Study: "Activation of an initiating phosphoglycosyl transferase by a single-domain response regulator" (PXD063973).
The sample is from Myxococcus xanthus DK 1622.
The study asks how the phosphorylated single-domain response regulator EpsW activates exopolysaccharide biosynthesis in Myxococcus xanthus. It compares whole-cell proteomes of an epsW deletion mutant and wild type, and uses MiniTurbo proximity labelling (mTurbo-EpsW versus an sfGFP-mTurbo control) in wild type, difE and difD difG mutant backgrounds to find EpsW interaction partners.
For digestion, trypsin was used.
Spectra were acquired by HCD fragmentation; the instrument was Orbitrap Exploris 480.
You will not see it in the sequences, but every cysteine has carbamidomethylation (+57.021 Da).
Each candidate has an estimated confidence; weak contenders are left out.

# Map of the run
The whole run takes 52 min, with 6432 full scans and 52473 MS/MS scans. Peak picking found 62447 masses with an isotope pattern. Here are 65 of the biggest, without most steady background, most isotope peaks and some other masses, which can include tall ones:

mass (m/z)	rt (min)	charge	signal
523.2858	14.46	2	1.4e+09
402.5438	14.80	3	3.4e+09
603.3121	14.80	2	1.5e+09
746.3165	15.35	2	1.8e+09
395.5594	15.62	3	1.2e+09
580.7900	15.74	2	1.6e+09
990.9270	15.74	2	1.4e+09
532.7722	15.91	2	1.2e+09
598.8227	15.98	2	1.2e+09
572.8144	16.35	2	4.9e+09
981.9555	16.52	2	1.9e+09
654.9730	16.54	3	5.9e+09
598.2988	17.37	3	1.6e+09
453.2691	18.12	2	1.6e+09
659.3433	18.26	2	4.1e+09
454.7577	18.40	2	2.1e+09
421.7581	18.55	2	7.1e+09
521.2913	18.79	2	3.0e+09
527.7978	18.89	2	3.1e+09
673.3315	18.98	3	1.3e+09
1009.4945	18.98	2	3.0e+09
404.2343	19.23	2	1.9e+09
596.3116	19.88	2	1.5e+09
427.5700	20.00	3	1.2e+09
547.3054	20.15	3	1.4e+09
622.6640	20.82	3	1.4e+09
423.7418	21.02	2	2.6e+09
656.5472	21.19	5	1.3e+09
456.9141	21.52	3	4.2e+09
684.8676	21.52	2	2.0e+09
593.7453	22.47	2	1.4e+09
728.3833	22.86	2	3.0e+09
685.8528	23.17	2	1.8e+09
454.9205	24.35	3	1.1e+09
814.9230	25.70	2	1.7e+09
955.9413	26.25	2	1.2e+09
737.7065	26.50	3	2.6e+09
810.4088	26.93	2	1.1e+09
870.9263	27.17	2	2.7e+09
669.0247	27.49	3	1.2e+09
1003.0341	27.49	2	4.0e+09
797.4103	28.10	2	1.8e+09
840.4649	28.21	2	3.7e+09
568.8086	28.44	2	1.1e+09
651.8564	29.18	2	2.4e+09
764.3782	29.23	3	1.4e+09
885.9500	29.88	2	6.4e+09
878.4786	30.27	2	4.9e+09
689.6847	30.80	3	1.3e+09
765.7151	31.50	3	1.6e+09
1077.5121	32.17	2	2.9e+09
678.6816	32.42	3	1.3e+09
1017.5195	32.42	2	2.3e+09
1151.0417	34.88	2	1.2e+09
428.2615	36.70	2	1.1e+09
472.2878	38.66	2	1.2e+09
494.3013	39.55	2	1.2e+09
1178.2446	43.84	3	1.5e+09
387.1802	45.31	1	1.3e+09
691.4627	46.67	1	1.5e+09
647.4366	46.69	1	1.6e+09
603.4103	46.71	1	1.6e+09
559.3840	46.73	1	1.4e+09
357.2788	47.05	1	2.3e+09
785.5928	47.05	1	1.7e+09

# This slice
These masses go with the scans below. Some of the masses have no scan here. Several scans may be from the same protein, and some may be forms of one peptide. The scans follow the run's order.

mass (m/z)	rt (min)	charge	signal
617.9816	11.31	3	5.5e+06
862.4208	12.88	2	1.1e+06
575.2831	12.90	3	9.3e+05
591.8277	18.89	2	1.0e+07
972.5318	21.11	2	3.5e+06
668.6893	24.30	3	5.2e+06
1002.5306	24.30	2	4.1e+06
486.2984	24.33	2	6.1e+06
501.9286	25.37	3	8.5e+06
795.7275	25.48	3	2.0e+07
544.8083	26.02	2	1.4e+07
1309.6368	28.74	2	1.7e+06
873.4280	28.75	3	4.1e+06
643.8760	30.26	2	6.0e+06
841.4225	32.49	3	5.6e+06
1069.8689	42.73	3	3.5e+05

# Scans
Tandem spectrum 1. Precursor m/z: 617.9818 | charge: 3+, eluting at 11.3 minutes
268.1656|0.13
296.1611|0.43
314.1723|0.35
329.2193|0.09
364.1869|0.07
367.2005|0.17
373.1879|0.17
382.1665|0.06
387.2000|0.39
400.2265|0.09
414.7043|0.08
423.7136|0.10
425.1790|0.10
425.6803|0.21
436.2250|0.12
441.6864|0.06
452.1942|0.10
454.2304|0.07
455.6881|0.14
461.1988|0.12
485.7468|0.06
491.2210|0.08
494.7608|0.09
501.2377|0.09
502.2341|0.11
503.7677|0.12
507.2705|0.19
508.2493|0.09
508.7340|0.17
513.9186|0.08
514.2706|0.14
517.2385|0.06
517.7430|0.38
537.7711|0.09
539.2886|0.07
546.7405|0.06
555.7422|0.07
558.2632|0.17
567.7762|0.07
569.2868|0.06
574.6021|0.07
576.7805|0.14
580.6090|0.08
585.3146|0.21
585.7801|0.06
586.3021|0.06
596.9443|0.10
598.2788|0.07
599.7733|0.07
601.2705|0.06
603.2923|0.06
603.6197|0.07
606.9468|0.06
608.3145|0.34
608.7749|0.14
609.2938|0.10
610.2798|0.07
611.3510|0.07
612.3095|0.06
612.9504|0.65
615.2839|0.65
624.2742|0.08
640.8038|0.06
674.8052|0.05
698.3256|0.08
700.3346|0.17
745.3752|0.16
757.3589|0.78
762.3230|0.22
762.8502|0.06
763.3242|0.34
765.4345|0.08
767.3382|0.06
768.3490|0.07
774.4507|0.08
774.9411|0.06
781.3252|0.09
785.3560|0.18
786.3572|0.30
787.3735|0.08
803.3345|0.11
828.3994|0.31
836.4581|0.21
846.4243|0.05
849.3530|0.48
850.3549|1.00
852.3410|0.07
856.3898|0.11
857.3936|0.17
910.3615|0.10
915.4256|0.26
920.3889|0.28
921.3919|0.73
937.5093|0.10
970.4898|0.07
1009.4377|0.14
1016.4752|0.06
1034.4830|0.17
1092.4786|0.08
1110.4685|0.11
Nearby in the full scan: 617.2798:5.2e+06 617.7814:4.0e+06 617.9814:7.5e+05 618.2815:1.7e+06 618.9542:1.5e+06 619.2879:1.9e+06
Assignments:
400.2265: y4
514.2706: y5 +N
585.3146: y6 +A
700.3346: y7 +D
757.3589: y8 +G
828.3994: y9 +A
414.7043: y9++
915.4256: y10 +S
1016.4752: y11 +T
508.7340: y11++
329.2193: b3 +KIS
611.3510: b6 +PQG
765.4345: b8 +PG
836.4581: b9 +A
937.5093: b10 +T
640.8038: y15-H2O++
503.7677: b11-H2O++
539.2886: b12-H2O++
612.3095: prec-NH3+++
Proposed peptide: KISPQGPGATSAGDANAGPR (99%)
Probably mixed in: EALASM(ox)GGNPDR (2+, m/z 617.28): b3 314.1723, y3 387.2000, y4 501.2377, y5 558.2632, y6 615.2839, y7 762.3230, y8 849.3530, y9 920.3889

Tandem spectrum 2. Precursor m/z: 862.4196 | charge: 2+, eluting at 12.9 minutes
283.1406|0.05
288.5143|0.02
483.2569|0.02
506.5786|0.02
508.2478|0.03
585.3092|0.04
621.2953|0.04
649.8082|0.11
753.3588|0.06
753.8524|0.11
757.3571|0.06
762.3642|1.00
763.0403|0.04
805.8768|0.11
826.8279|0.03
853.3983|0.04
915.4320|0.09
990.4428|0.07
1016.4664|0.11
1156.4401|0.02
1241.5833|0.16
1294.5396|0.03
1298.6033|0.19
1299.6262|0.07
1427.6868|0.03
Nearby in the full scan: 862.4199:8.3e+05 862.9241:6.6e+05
Relative to scan 1, this peptide measures about 128.10 Da lighter. The peaks in common include scan 1's y6, y8, y10 and y11. Shifted by that mass: that scan's b6 to 483.2569 (b5 here).
Assignments:
585.3092: y6
757.3571: y8 +GD
915.4320: y10 +SA
1016.4664: y11 +T
1241.5833: y14 +PGA
621.2953: y14++
1298.6033: y15 +G
649.8082: y15++
762.3642: y17++ +PQ
805.8768: y18++ +S
483.2569: b5
753.3588: y17-H2O++
753.8524: y17-NH3++
283.1406: int PQG
508.2478: int PQGPGA
Proposed peptide: ISPQGPGATSAGDANAGPR (90%)

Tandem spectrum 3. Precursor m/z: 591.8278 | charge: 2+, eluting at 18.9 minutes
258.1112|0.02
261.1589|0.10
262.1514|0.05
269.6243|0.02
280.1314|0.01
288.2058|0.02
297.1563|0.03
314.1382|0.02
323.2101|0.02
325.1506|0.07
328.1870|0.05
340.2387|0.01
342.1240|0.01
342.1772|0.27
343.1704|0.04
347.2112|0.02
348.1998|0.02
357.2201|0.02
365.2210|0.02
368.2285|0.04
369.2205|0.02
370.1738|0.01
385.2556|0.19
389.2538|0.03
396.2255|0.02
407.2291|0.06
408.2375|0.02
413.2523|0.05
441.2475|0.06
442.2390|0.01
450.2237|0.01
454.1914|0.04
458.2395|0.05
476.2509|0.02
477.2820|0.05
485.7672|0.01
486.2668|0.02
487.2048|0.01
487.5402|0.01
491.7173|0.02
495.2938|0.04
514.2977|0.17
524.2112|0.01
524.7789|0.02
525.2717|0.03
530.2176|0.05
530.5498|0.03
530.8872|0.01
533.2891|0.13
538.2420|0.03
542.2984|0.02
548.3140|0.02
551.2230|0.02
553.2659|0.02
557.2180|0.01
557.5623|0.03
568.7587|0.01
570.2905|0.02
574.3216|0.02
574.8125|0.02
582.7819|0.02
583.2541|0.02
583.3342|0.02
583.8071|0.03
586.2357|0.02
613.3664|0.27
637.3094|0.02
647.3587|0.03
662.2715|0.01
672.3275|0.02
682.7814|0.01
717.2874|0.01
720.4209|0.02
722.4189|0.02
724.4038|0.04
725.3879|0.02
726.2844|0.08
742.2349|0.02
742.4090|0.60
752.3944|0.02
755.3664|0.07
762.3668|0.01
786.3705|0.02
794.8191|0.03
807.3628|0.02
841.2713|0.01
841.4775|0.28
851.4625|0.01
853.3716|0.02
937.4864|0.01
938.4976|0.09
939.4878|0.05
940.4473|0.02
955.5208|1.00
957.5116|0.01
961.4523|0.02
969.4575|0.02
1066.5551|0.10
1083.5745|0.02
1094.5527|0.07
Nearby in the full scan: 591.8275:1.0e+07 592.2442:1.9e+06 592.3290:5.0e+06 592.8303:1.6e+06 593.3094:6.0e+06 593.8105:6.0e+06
Assignments:
288.2058: y2 +LR
385.2556: y3 +P
514.2977: y4 +E
613.3664: y5 +V
742.4090: y6 +E
841.4775: y7 +V
955.5208: y8 +N
1083.5745: y9 +Q
542.2984: y9++
342.1772: b3 +VQN
441.2475: b4 +V
570.2905: b5 +E
368.2285: y3-NH3
724.4038: y6-H2O
725.3879: y6-NH3
938.4976: y8-NH3
1066.5551: y9-NH3
533.2891: y9-H2O++
325.1506: b3-NH3
553.2659: b5-NH3
413.2523: a4
328.1870: int VEV
Proposed peptide: VQNVEVEPLR (99%)

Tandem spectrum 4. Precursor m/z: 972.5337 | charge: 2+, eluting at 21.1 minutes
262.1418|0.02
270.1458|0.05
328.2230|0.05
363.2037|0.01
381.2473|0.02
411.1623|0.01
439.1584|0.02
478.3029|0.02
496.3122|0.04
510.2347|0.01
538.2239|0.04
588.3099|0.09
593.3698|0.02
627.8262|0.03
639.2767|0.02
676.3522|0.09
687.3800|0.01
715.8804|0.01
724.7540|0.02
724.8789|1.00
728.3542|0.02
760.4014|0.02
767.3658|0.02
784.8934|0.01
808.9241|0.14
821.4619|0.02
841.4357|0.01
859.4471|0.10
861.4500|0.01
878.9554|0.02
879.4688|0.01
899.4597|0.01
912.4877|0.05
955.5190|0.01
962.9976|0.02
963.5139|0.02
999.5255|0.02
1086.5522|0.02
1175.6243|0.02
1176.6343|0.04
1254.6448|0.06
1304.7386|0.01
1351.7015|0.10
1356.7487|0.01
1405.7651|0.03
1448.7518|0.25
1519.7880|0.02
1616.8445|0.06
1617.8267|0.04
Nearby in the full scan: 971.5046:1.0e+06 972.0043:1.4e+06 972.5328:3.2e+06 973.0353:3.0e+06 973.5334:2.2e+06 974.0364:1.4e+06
Assignments:
588.3099: y5
687.3800: y6 +V
912.4877: y9 +PGA
999.5255: y10 +S
1086.5522: y11 +S
1254.6448: y13 +PA
627.8262: y13++
1351.7015: y14 +P
676.3522: y14++
1448.7518: y15 +P
724.8789: y15++
1519.7880: y16 +A
760.4014: y16++
1616.8445: y17 +P
808.9241: y17++
859.4471: y18++ +T
328.2230: b3 +IIT
496.3122: b5 +PA
593.3698: b6 +P
1356.7487: b15
715.8804: y15-H2O++
478.3029: b5-H2O
270.1458: int TPA
363.2037: int PAPP
Proposed peptide: IITPAPPPASSPGAVPSTQR (99%)

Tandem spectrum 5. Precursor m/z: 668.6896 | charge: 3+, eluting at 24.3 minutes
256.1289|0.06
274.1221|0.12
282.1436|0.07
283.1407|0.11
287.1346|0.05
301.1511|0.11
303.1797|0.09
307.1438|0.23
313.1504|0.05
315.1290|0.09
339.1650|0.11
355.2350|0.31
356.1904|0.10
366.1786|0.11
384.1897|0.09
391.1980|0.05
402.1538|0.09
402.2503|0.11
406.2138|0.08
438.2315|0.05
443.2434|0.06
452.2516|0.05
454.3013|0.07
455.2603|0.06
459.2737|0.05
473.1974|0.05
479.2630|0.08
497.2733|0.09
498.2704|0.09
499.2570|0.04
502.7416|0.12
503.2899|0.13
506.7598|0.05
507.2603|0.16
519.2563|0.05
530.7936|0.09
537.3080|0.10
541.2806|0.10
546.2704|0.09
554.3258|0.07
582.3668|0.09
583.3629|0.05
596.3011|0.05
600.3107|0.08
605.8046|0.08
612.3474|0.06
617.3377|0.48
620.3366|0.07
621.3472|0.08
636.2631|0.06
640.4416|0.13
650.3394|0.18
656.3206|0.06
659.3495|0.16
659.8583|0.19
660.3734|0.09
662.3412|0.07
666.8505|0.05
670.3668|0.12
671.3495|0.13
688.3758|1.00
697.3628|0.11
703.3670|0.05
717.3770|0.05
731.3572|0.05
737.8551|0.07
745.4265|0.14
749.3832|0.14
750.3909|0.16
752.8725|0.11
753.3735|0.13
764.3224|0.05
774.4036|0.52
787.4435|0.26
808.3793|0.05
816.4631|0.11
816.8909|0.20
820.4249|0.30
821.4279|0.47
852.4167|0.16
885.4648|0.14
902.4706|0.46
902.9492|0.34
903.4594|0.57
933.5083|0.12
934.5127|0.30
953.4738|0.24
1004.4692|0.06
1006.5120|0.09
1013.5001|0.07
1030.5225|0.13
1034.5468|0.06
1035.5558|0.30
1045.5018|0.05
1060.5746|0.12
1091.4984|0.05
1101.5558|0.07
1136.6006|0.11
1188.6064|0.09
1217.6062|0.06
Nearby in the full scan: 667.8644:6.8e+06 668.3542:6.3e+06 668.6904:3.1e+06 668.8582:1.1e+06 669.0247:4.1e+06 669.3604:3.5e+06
Assignments:
303.1797: y2 +QR
402.2503: y3 +V
503.2899: y4 +T
617.3377: y5 +N
688.3758: y6 +A
787.4435: y7 +V
902.4706: y8 +D
1030.5225: y9 +Q
1101.5558: y10 +A
1188.6064: y11 +S
355.2350: b3 +IIQ
454.3013: b4 +V
582.3668: b5 +Q
745.4265: b6 +Y
816.4631: b7 +A
1217.6062: b11
600.3107: y5-NH3
670.3668: y6-H2O
671.3495: y6-NH3
1013.5001: y9-NH3
506.7598: y9-H2O++
507.2603: y9-NH3++
816.8909: y15-NH3++
287.1346: int SAQ
315.1290: int AQD
356.1904: int QVQ
391.1980: int VQY
519.2563: int QVQY
Proposed peptide: IIQVQYASAQDVANTVQR (99%)

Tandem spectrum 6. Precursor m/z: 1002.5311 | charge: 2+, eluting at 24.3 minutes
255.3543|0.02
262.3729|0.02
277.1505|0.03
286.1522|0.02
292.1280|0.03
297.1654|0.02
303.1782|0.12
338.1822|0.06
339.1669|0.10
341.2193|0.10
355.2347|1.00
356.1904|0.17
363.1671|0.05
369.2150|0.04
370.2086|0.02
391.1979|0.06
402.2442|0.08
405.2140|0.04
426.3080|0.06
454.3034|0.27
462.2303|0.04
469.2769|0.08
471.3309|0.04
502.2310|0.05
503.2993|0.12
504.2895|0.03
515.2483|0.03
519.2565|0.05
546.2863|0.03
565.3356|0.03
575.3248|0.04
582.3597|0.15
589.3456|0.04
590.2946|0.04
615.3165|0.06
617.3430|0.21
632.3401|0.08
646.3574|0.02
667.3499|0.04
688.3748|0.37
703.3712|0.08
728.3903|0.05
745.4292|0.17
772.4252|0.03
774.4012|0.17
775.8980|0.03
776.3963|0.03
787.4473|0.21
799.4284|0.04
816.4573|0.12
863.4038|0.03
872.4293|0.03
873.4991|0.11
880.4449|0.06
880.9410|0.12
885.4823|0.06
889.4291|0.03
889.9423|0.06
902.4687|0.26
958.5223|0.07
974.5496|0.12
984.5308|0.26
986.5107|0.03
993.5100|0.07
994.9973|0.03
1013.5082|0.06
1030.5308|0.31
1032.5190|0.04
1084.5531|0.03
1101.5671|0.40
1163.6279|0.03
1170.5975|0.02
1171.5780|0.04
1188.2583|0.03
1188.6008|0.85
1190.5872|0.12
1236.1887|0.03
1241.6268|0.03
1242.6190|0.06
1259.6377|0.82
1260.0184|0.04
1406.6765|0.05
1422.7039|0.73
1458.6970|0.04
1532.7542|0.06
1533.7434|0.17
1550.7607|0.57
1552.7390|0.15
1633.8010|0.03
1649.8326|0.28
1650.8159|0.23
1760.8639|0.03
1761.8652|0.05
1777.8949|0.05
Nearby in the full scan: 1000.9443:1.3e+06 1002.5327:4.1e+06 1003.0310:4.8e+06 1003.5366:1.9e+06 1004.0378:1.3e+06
Same neutral mass as scan 5, at another charge and at about the same time. Recurring here: scan 5's y4, y5, y6, y7, y8, y9, y10 and y11.
Assignments:
303.1782: y2 +QR
402.2442: y3 +V
503.2993: y4 +T
617.3430: y5 +N
688.3748: y6 +A
787.4473: y7 +V
902.4687: y8 +D
1030.5308: y9 +Q
1101.5671: y10 +A
1188.6008: y11 +S
1259.6377: y12 +A
1422.7039: y13 +Y
1550.7607: y14 +Q
1649.8326: y15 +V
1777.8949: y16 +Q
355.2347: b3 +IIQ
454.3034: b4 +V
582.3597: b5 +Q
745.4292: b6 +Y
816.4573: b7 +A
974.5496: b9 +SA
286.1522: y2-NH3
1013.5082: y9-NH3
1084.5531: y10-NH3
1170.5975: y11-H2O
1171.5780: y11-NH3
1241.6268: y12-H2O
1242.6190: y12-NH3
1532.7542: y14-H2O
1533.7434: y14-NH3
1760.8639: y16-NH3
880.4449: y16-H2O++
880.9410: y16-NH3++
565.3356: b5-NH3
728.3903: b6-NH3
799.4284: b7-NH3
885.4823: b8-H2O
426.3080: a4
993.5100: prec-H2O++
292.1280: int QY
341.2193: int IQV
363.1671: int QYA
391.1979: int VQY
469.2769: int IQVQ
519.2565: int QVQY
1761.8652: y16-NH3 isotope
Proposed peptide: IIQVQYASAQDVANTVQR (99%)

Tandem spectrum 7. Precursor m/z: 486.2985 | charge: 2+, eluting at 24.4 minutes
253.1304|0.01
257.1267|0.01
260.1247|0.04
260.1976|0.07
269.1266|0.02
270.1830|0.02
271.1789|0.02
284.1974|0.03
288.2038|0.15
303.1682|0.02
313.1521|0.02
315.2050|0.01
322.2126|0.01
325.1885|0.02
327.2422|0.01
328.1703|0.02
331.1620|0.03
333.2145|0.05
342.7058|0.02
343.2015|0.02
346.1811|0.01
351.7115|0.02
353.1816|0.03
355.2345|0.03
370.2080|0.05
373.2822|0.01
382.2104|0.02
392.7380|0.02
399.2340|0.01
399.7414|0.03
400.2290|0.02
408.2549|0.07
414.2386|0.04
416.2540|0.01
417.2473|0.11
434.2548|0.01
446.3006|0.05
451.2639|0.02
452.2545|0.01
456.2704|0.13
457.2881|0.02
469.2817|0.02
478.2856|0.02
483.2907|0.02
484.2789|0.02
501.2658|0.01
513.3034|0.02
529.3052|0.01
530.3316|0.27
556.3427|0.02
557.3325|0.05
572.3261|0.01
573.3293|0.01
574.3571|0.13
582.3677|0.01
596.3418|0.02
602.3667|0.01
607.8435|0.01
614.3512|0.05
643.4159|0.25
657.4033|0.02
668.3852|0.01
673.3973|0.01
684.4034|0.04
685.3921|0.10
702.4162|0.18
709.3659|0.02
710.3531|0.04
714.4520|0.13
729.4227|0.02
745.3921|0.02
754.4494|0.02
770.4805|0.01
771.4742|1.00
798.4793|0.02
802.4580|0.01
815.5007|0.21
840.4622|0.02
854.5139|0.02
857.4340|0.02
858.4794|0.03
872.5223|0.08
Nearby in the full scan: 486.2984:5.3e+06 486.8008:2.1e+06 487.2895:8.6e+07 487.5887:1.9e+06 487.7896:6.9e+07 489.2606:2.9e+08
Assignments:
333.2145: y3 +VSK
446.3006: y4 +L
574.3571: y5 +Q
702.4162: y6 +Q
351.7115: y6++
815.5007: y7 +L
408.2549: y7++
270.1830: b3 +GVL
315.2050: y3-H2O
556.3427: y5-H2O
557.3325: y5-NH3
684.4034: y6-H2O
685.3921: y6-NH3
342.7058: y6-H2O++
343.2015: y6-NH3++
798.4793: y7-NH3
399.7414: y7-NH3++
370.2080: int LQQ
469.2817: int VLQQ
483.2907: int LQQL
Proposed peptide: GVLQQLVSK (98%)
Probably mixed in: TTGALLELR (2+, m/z 487.29): b3 260.1247, y2 288.2038, b4 331.1620, y3 417.2473, y4 530.3316, y5 643.4159, y6 714.4520, y7 771.4742, y8 872.5223

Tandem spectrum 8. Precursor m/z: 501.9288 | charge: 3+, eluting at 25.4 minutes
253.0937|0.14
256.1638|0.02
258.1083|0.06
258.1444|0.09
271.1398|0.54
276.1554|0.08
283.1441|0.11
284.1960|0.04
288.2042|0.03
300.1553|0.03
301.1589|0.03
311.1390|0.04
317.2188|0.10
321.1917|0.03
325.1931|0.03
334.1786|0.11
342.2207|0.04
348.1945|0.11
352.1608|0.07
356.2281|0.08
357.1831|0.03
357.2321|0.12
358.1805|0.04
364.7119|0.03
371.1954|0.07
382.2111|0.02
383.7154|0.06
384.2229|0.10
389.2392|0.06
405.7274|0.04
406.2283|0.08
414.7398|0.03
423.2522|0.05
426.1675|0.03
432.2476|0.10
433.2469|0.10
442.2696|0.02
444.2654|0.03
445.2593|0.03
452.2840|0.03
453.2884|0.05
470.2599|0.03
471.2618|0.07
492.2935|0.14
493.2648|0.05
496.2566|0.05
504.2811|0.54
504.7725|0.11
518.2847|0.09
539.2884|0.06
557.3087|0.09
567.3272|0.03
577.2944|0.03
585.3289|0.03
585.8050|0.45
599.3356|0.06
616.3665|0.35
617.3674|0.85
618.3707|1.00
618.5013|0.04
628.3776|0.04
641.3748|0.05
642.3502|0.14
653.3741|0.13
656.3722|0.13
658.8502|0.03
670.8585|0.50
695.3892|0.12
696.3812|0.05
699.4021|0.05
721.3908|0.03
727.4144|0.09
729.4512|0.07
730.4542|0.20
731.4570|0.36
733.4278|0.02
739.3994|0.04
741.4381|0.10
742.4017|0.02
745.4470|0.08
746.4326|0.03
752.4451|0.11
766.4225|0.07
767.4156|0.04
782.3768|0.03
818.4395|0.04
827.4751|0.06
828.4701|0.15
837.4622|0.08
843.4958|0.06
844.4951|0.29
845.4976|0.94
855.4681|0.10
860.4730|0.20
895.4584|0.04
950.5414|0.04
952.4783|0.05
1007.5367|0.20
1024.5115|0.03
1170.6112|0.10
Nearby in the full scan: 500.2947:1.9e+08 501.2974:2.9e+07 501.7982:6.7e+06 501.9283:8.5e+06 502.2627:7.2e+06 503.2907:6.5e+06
Assignments:
276.1554: y2 +EK
389.2392: y3 +I
518.2847: y4 +E
745.4470: y6 +KV
860.4730: y7 +D
1007.5367: y8 +F
504.2811: y8++
1170.6112: y9 +Y
585.8050: y9++
642.3502: y10++ +I
670.8585: y11++ +G
334.1786: b3 +YGI
258.1444: y2-H2O
599.3356: y5-H2O
364.7119: y6-NH3++
577.2944: y9-NH3++
496.2566: prec-NH3+++
426.1675: int YFD
Proposed peptide: YGIYFDKVEIEK (99%)

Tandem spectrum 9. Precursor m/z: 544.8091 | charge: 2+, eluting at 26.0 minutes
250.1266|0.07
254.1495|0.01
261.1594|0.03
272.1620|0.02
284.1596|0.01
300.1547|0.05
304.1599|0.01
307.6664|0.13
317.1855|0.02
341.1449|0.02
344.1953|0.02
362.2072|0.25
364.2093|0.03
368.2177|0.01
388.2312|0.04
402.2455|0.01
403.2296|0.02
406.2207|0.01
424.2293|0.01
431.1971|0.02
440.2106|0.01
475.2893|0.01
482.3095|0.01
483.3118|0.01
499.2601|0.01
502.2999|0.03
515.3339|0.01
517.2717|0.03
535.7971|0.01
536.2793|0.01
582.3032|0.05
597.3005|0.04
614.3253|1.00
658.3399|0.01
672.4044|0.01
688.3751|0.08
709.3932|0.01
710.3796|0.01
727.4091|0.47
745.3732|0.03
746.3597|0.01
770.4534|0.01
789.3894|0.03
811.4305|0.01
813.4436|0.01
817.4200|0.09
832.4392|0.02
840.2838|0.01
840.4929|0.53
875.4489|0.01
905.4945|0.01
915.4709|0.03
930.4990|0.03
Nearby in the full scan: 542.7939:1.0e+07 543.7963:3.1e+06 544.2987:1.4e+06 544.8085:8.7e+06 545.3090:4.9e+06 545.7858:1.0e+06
Assignments:
388.2312: y3 +NVR
517.2717: y4 +E
614.3253: y5 +P
307.6664: y5++
727.4091: y6 +L
364.2093: y6++
840.4929: y7 +I
362.2072: b3 +TFI
475.2893: b4 +L
499.2601: y4-H2O
597.3005: y5-NH3
709.3932: y6-H2O
710.3796: y6-NH3
344.1953: b3-H2O
261.1594: int FI
341.1449: int PEN
440.2106: int PENV
Proposed peptide: TFILPENVR (99%)

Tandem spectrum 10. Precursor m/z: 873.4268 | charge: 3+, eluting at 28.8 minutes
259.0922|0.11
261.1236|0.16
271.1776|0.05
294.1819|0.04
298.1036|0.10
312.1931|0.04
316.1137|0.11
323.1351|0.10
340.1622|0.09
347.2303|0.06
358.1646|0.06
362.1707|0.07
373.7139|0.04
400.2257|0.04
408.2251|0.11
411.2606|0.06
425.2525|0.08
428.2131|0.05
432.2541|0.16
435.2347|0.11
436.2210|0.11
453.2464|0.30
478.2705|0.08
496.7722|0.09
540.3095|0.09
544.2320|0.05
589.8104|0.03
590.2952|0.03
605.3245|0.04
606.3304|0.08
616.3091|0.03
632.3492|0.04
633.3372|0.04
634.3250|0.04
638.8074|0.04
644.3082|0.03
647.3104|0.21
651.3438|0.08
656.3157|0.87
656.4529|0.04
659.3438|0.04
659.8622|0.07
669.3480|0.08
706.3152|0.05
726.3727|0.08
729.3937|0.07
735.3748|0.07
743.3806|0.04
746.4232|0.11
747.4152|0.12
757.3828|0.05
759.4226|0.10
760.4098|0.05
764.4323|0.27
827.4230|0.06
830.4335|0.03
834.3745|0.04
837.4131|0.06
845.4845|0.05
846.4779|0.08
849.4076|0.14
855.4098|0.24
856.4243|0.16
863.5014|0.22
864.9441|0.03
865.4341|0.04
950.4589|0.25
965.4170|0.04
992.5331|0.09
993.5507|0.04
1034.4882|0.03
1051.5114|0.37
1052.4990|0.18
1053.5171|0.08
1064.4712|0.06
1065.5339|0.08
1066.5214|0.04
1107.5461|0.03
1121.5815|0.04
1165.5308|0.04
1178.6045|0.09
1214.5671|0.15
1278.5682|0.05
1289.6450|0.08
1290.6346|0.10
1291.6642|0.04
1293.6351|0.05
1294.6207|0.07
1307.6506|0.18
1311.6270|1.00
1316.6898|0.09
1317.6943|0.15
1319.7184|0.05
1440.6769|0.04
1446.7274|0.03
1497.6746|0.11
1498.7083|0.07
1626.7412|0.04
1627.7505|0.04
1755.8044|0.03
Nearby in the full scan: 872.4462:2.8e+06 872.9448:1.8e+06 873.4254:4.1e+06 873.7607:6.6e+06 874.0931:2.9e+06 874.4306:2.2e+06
Assignments:
347.2303: y3 +VTK
478.2705: y4 +M
606.3304: y5 +Q
735.3748: y6 +E
849.4076: y7 +N
950.4589: y8 +T
1051.5114: y9 +T
1214.5671: y10 +Y
1311.6270: y11 +P
656.3157: y11++
1440.6769: y12 +E
1497.6746: y13 +G
1626.7412: y14 +E
1755.8044: y15 +E
340.1622: b3 +QNP
453.2464: b4 +I
651.3438: b6 +PT
764.4323: b7 +I
863.5014: b8 +V
992.5331: b9 +E
1121.5815: b10 +E
1178.6045: b11 +G
1307.6506: b12 +E
1034.4882: y9-NH3
1293.6351: y11-H2O
1294.6207: y11-NH3
647.3104: y11-H2O++
323.1351: b3-NH3
435.2347: b4-H2O
436.2210: b4-NH3
633.3372: b6-H2O
634.3250: b6-NH3
746.4232: b7-H2O
747.4152: b7-NH3
845.4845: b8-H2O
846.4779: b8-NH3
1289.6450: b12-H2O
1290.6346: b12-NH3
425.2525: a4
259.0922: int EE
261.1236: int PY
294.1819: int IPT-H2O
298.1036: int EEG-H2O
312.1931: int IPT
316.1137: int EEG
358.1646: int VEE
362.1707: int PYT
411.2606: int PTIV
669.3480: int PTIVEE
1627.7505: y14 isotope
Proposed peptide: QNPIPTIVEEGEPYTTNEQMVTK (99%)

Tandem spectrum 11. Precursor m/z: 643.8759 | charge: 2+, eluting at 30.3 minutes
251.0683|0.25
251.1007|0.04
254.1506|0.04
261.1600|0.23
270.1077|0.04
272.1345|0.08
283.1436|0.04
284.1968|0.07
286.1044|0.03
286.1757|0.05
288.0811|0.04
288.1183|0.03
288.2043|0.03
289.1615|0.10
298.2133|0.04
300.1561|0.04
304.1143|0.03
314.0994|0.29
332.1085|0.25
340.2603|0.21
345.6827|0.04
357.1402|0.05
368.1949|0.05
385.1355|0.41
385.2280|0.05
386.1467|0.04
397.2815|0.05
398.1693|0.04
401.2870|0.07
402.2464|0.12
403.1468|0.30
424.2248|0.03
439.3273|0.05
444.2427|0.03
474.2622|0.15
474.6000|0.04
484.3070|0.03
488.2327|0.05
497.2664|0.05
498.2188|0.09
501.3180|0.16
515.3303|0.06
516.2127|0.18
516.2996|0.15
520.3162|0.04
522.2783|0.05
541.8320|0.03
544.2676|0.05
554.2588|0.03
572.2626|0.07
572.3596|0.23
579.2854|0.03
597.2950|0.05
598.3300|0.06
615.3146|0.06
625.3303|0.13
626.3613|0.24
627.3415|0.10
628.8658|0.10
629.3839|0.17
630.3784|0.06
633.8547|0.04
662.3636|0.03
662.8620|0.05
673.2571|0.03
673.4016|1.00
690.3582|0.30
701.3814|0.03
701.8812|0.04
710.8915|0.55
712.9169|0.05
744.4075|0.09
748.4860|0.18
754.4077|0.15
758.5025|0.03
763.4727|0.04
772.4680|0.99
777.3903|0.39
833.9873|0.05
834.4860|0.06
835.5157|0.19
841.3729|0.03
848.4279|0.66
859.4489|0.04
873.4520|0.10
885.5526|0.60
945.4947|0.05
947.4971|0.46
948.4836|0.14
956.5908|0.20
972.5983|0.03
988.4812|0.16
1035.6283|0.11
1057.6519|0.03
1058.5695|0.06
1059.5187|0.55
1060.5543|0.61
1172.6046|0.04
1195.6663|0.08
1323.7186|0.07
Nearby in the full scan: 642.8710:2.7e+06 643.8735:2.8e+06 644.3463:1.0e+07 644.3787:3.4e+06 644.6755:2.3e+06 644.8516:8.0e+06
Assignments:
690.3582: y6
345.6827: y6++
777.3903: y7 +S
848.4279: y8 +A
947.4971: y9 +V
340.2603: b3 +LII
439.3273: b4 +V
522.2783: y10-NH3++
Proposed peptide: LIIVASPAAFER (55%)
Probably mixed in: DDTALVTAVLNR (2+, m/z 644.35): y2 289.1615, b3 332.1085, y3 402.2464, b4 403.1468, y4 501.3180, y6 673.4016, y7 772.4680, y8 885.5526, y9 956.5908

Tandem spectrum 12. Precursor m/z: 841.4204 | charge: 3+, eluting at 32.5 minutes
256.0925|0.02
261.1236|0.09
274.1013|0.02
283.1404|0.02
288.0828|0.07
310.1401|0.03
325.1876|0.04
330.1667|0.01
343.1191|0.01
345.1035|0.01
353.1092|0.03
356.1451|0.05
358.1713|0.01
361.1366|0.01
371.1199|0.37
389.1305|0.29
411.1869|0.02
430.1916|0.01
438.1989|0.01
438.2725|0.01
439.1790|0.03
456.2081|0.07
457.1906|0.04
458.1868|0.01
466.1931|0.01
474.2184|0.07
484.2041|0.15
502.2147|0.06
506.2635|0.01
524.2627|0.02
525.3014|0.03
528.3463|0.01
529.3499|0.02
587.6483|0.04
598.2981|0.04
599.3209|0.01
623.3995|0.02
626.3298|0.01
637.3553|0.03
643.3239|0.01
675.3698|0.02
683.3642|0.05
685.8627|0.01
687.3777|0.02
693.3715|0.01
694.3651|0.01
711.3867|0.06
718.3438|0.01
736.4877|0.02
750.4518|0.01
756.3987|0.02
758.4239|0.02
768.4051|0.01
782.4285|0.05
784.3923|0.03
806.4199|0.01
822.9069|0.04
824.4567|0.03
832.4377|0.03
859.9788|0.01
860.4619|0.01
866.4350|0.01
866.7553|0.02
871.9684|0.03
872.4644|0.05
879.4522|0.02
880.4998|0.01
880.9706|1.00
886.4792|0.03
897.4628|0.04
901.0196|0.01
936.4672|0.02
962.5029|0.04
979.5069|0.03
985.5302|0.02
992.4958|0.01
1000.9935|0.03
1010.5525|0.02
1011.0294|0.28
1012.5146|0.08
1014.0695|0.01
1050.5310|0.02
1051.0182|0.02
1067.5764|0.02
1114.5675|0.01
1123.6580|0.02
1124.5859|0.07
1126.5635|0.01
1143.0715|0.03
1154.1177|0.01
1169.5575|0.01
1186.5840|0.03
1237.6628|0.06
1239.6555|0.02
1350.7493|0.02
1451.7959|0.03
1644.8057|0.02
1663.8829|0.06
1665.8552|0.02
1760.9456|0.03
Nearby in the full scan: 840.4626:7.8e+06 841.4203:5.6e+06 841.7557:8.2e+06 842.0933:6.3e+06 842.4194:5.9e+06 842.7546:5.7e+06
Assignments:
626.3298: y5
683.3642: y6 +G
782.4285: y7 +V
897.4628: y8 +D
1124.5859: y10 +IN
1237.6628: y11 +I
1350.7493: y12 +I
1451.7959: y13 +T
1663.8829: y15 +PD
832.4377: y15++
1760.9456: y16 +P
880.9706: y16++
962.5029: y17++ +Y
1011.0294: y18++ +P
1067.5764: y19++ +I
288.0828: b3 +DGD
389.1305: b4 +T
502.2147: b5 +I
879.4522: y8-H2O
871.9684: y16-H2O++
872.4644: y16-NH3++
371.1199: b4-H2O
484.2041: b5-H2O
361.1366: a4
474.2184: a5
261.1236: int PY
310.1401: int PPD
330.1667: int DTI
358.1713: int VGSN
411.1869: int PPDT
637.3553: int PPDTII
Proposed peptide: DGDTIPYPPDTIIINDVGSNIHR (99%)
Probably mixed in: WSPNIIGPQSGGAVENLPLHQYEAMGEIQTK (4+, m/z 841.92): b5 598.2981, y6 675.3698, b6 711.3867, b7 768.4051, y10 1169.5575, y14 1644.8057

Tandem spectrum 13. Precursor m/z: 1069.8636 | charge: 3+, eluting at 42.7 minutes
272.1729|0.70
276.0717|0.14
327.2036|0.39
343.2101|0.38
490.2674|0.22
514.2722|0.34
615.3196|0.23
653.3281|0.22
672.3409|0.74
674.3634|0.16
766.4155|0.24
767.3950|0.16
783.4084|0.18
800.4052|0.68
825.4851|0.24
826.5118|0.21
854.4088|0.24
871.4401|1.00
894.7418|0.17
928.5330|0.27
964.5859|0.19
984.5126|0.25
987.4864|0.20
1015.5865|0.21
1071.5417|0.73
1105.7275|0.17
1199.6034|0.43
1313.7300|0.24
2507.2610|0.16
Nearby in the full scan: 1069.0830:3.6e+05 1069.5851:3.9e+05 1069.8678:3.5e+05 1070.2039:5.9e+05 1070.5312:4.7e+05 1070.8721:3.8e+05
Assignments:
272.1729: y2 +PR
343.2101: y3 +A
514.2722: y5 +GN
615.3196: y6 +T
672.3409: y7 +G
800.4052: y8 +Q
871.4401: y9 +A
984.5126: y10 +L
1071.5417: y11 +S
1199.6034: y12 +Q
327.2036: b3 +INV
490.2674: b4 +Y
653.3281: b5 +Y
766.4155: b6 +L
854.4088: y9-NH3
Proposed peptide: INVYYLENANAEELASTLQSLAQGTGNAPR (90%)

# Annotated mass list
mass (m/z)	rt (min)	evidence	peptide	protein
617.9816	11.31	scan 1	KISPQGPGATSAGDANAGPR	gspD
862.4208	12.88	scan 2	ISPQGPGATSAGDANAGPR	gspD
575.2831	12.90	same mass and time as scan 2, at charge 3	ISPQGPGATSAGDANAGPR	gspD
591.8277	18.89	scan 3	VQNVEVEPLR	gspD
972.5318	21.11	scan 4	IITPAPPPASSPGAVPSTQR	gspD
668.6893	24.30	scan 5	IIQVQYASAQDVANTVQR	gspD
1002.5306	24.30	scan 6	IIQVQYASAQDVANTVQR	gspD
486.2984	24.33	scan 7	GVLQQLVSK	gspD
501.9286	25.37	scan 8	YGIYFDKVEIEK	gspD
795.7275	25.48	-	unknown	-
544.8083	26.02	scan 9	TFILPENVR	gspD
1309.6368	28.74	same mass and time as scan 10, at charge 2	QNPIPTIVEEGEPYTTNEQMVTK	gspD
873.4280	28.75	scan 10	QNPIPTIVEEGEPYTTNEQMVTK	gspD
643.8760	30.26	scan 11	LIIVASPAAFER (uncertain)	gspD, if the peptide is right
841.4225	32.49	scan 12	DGDTIPYPPDTIIINDVGSNIHR	gspD
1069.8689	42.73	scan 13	INVYYLENANAEELASTLQSLAQGTGNAPR	gspD

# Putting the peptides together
- Scans 1, 2, 3, 4, 5, 6, 7, 8, 9, 10, 12 and 13: 11 peptides of General secretion pathway protein D (gspD, Q1D9E0). These scans cover residues 35-54, 68-79, 91-99, 151-173, 177-218, 237-254, 339-368 and 778-797 of its 863 residues. Scan 11 may belong here too.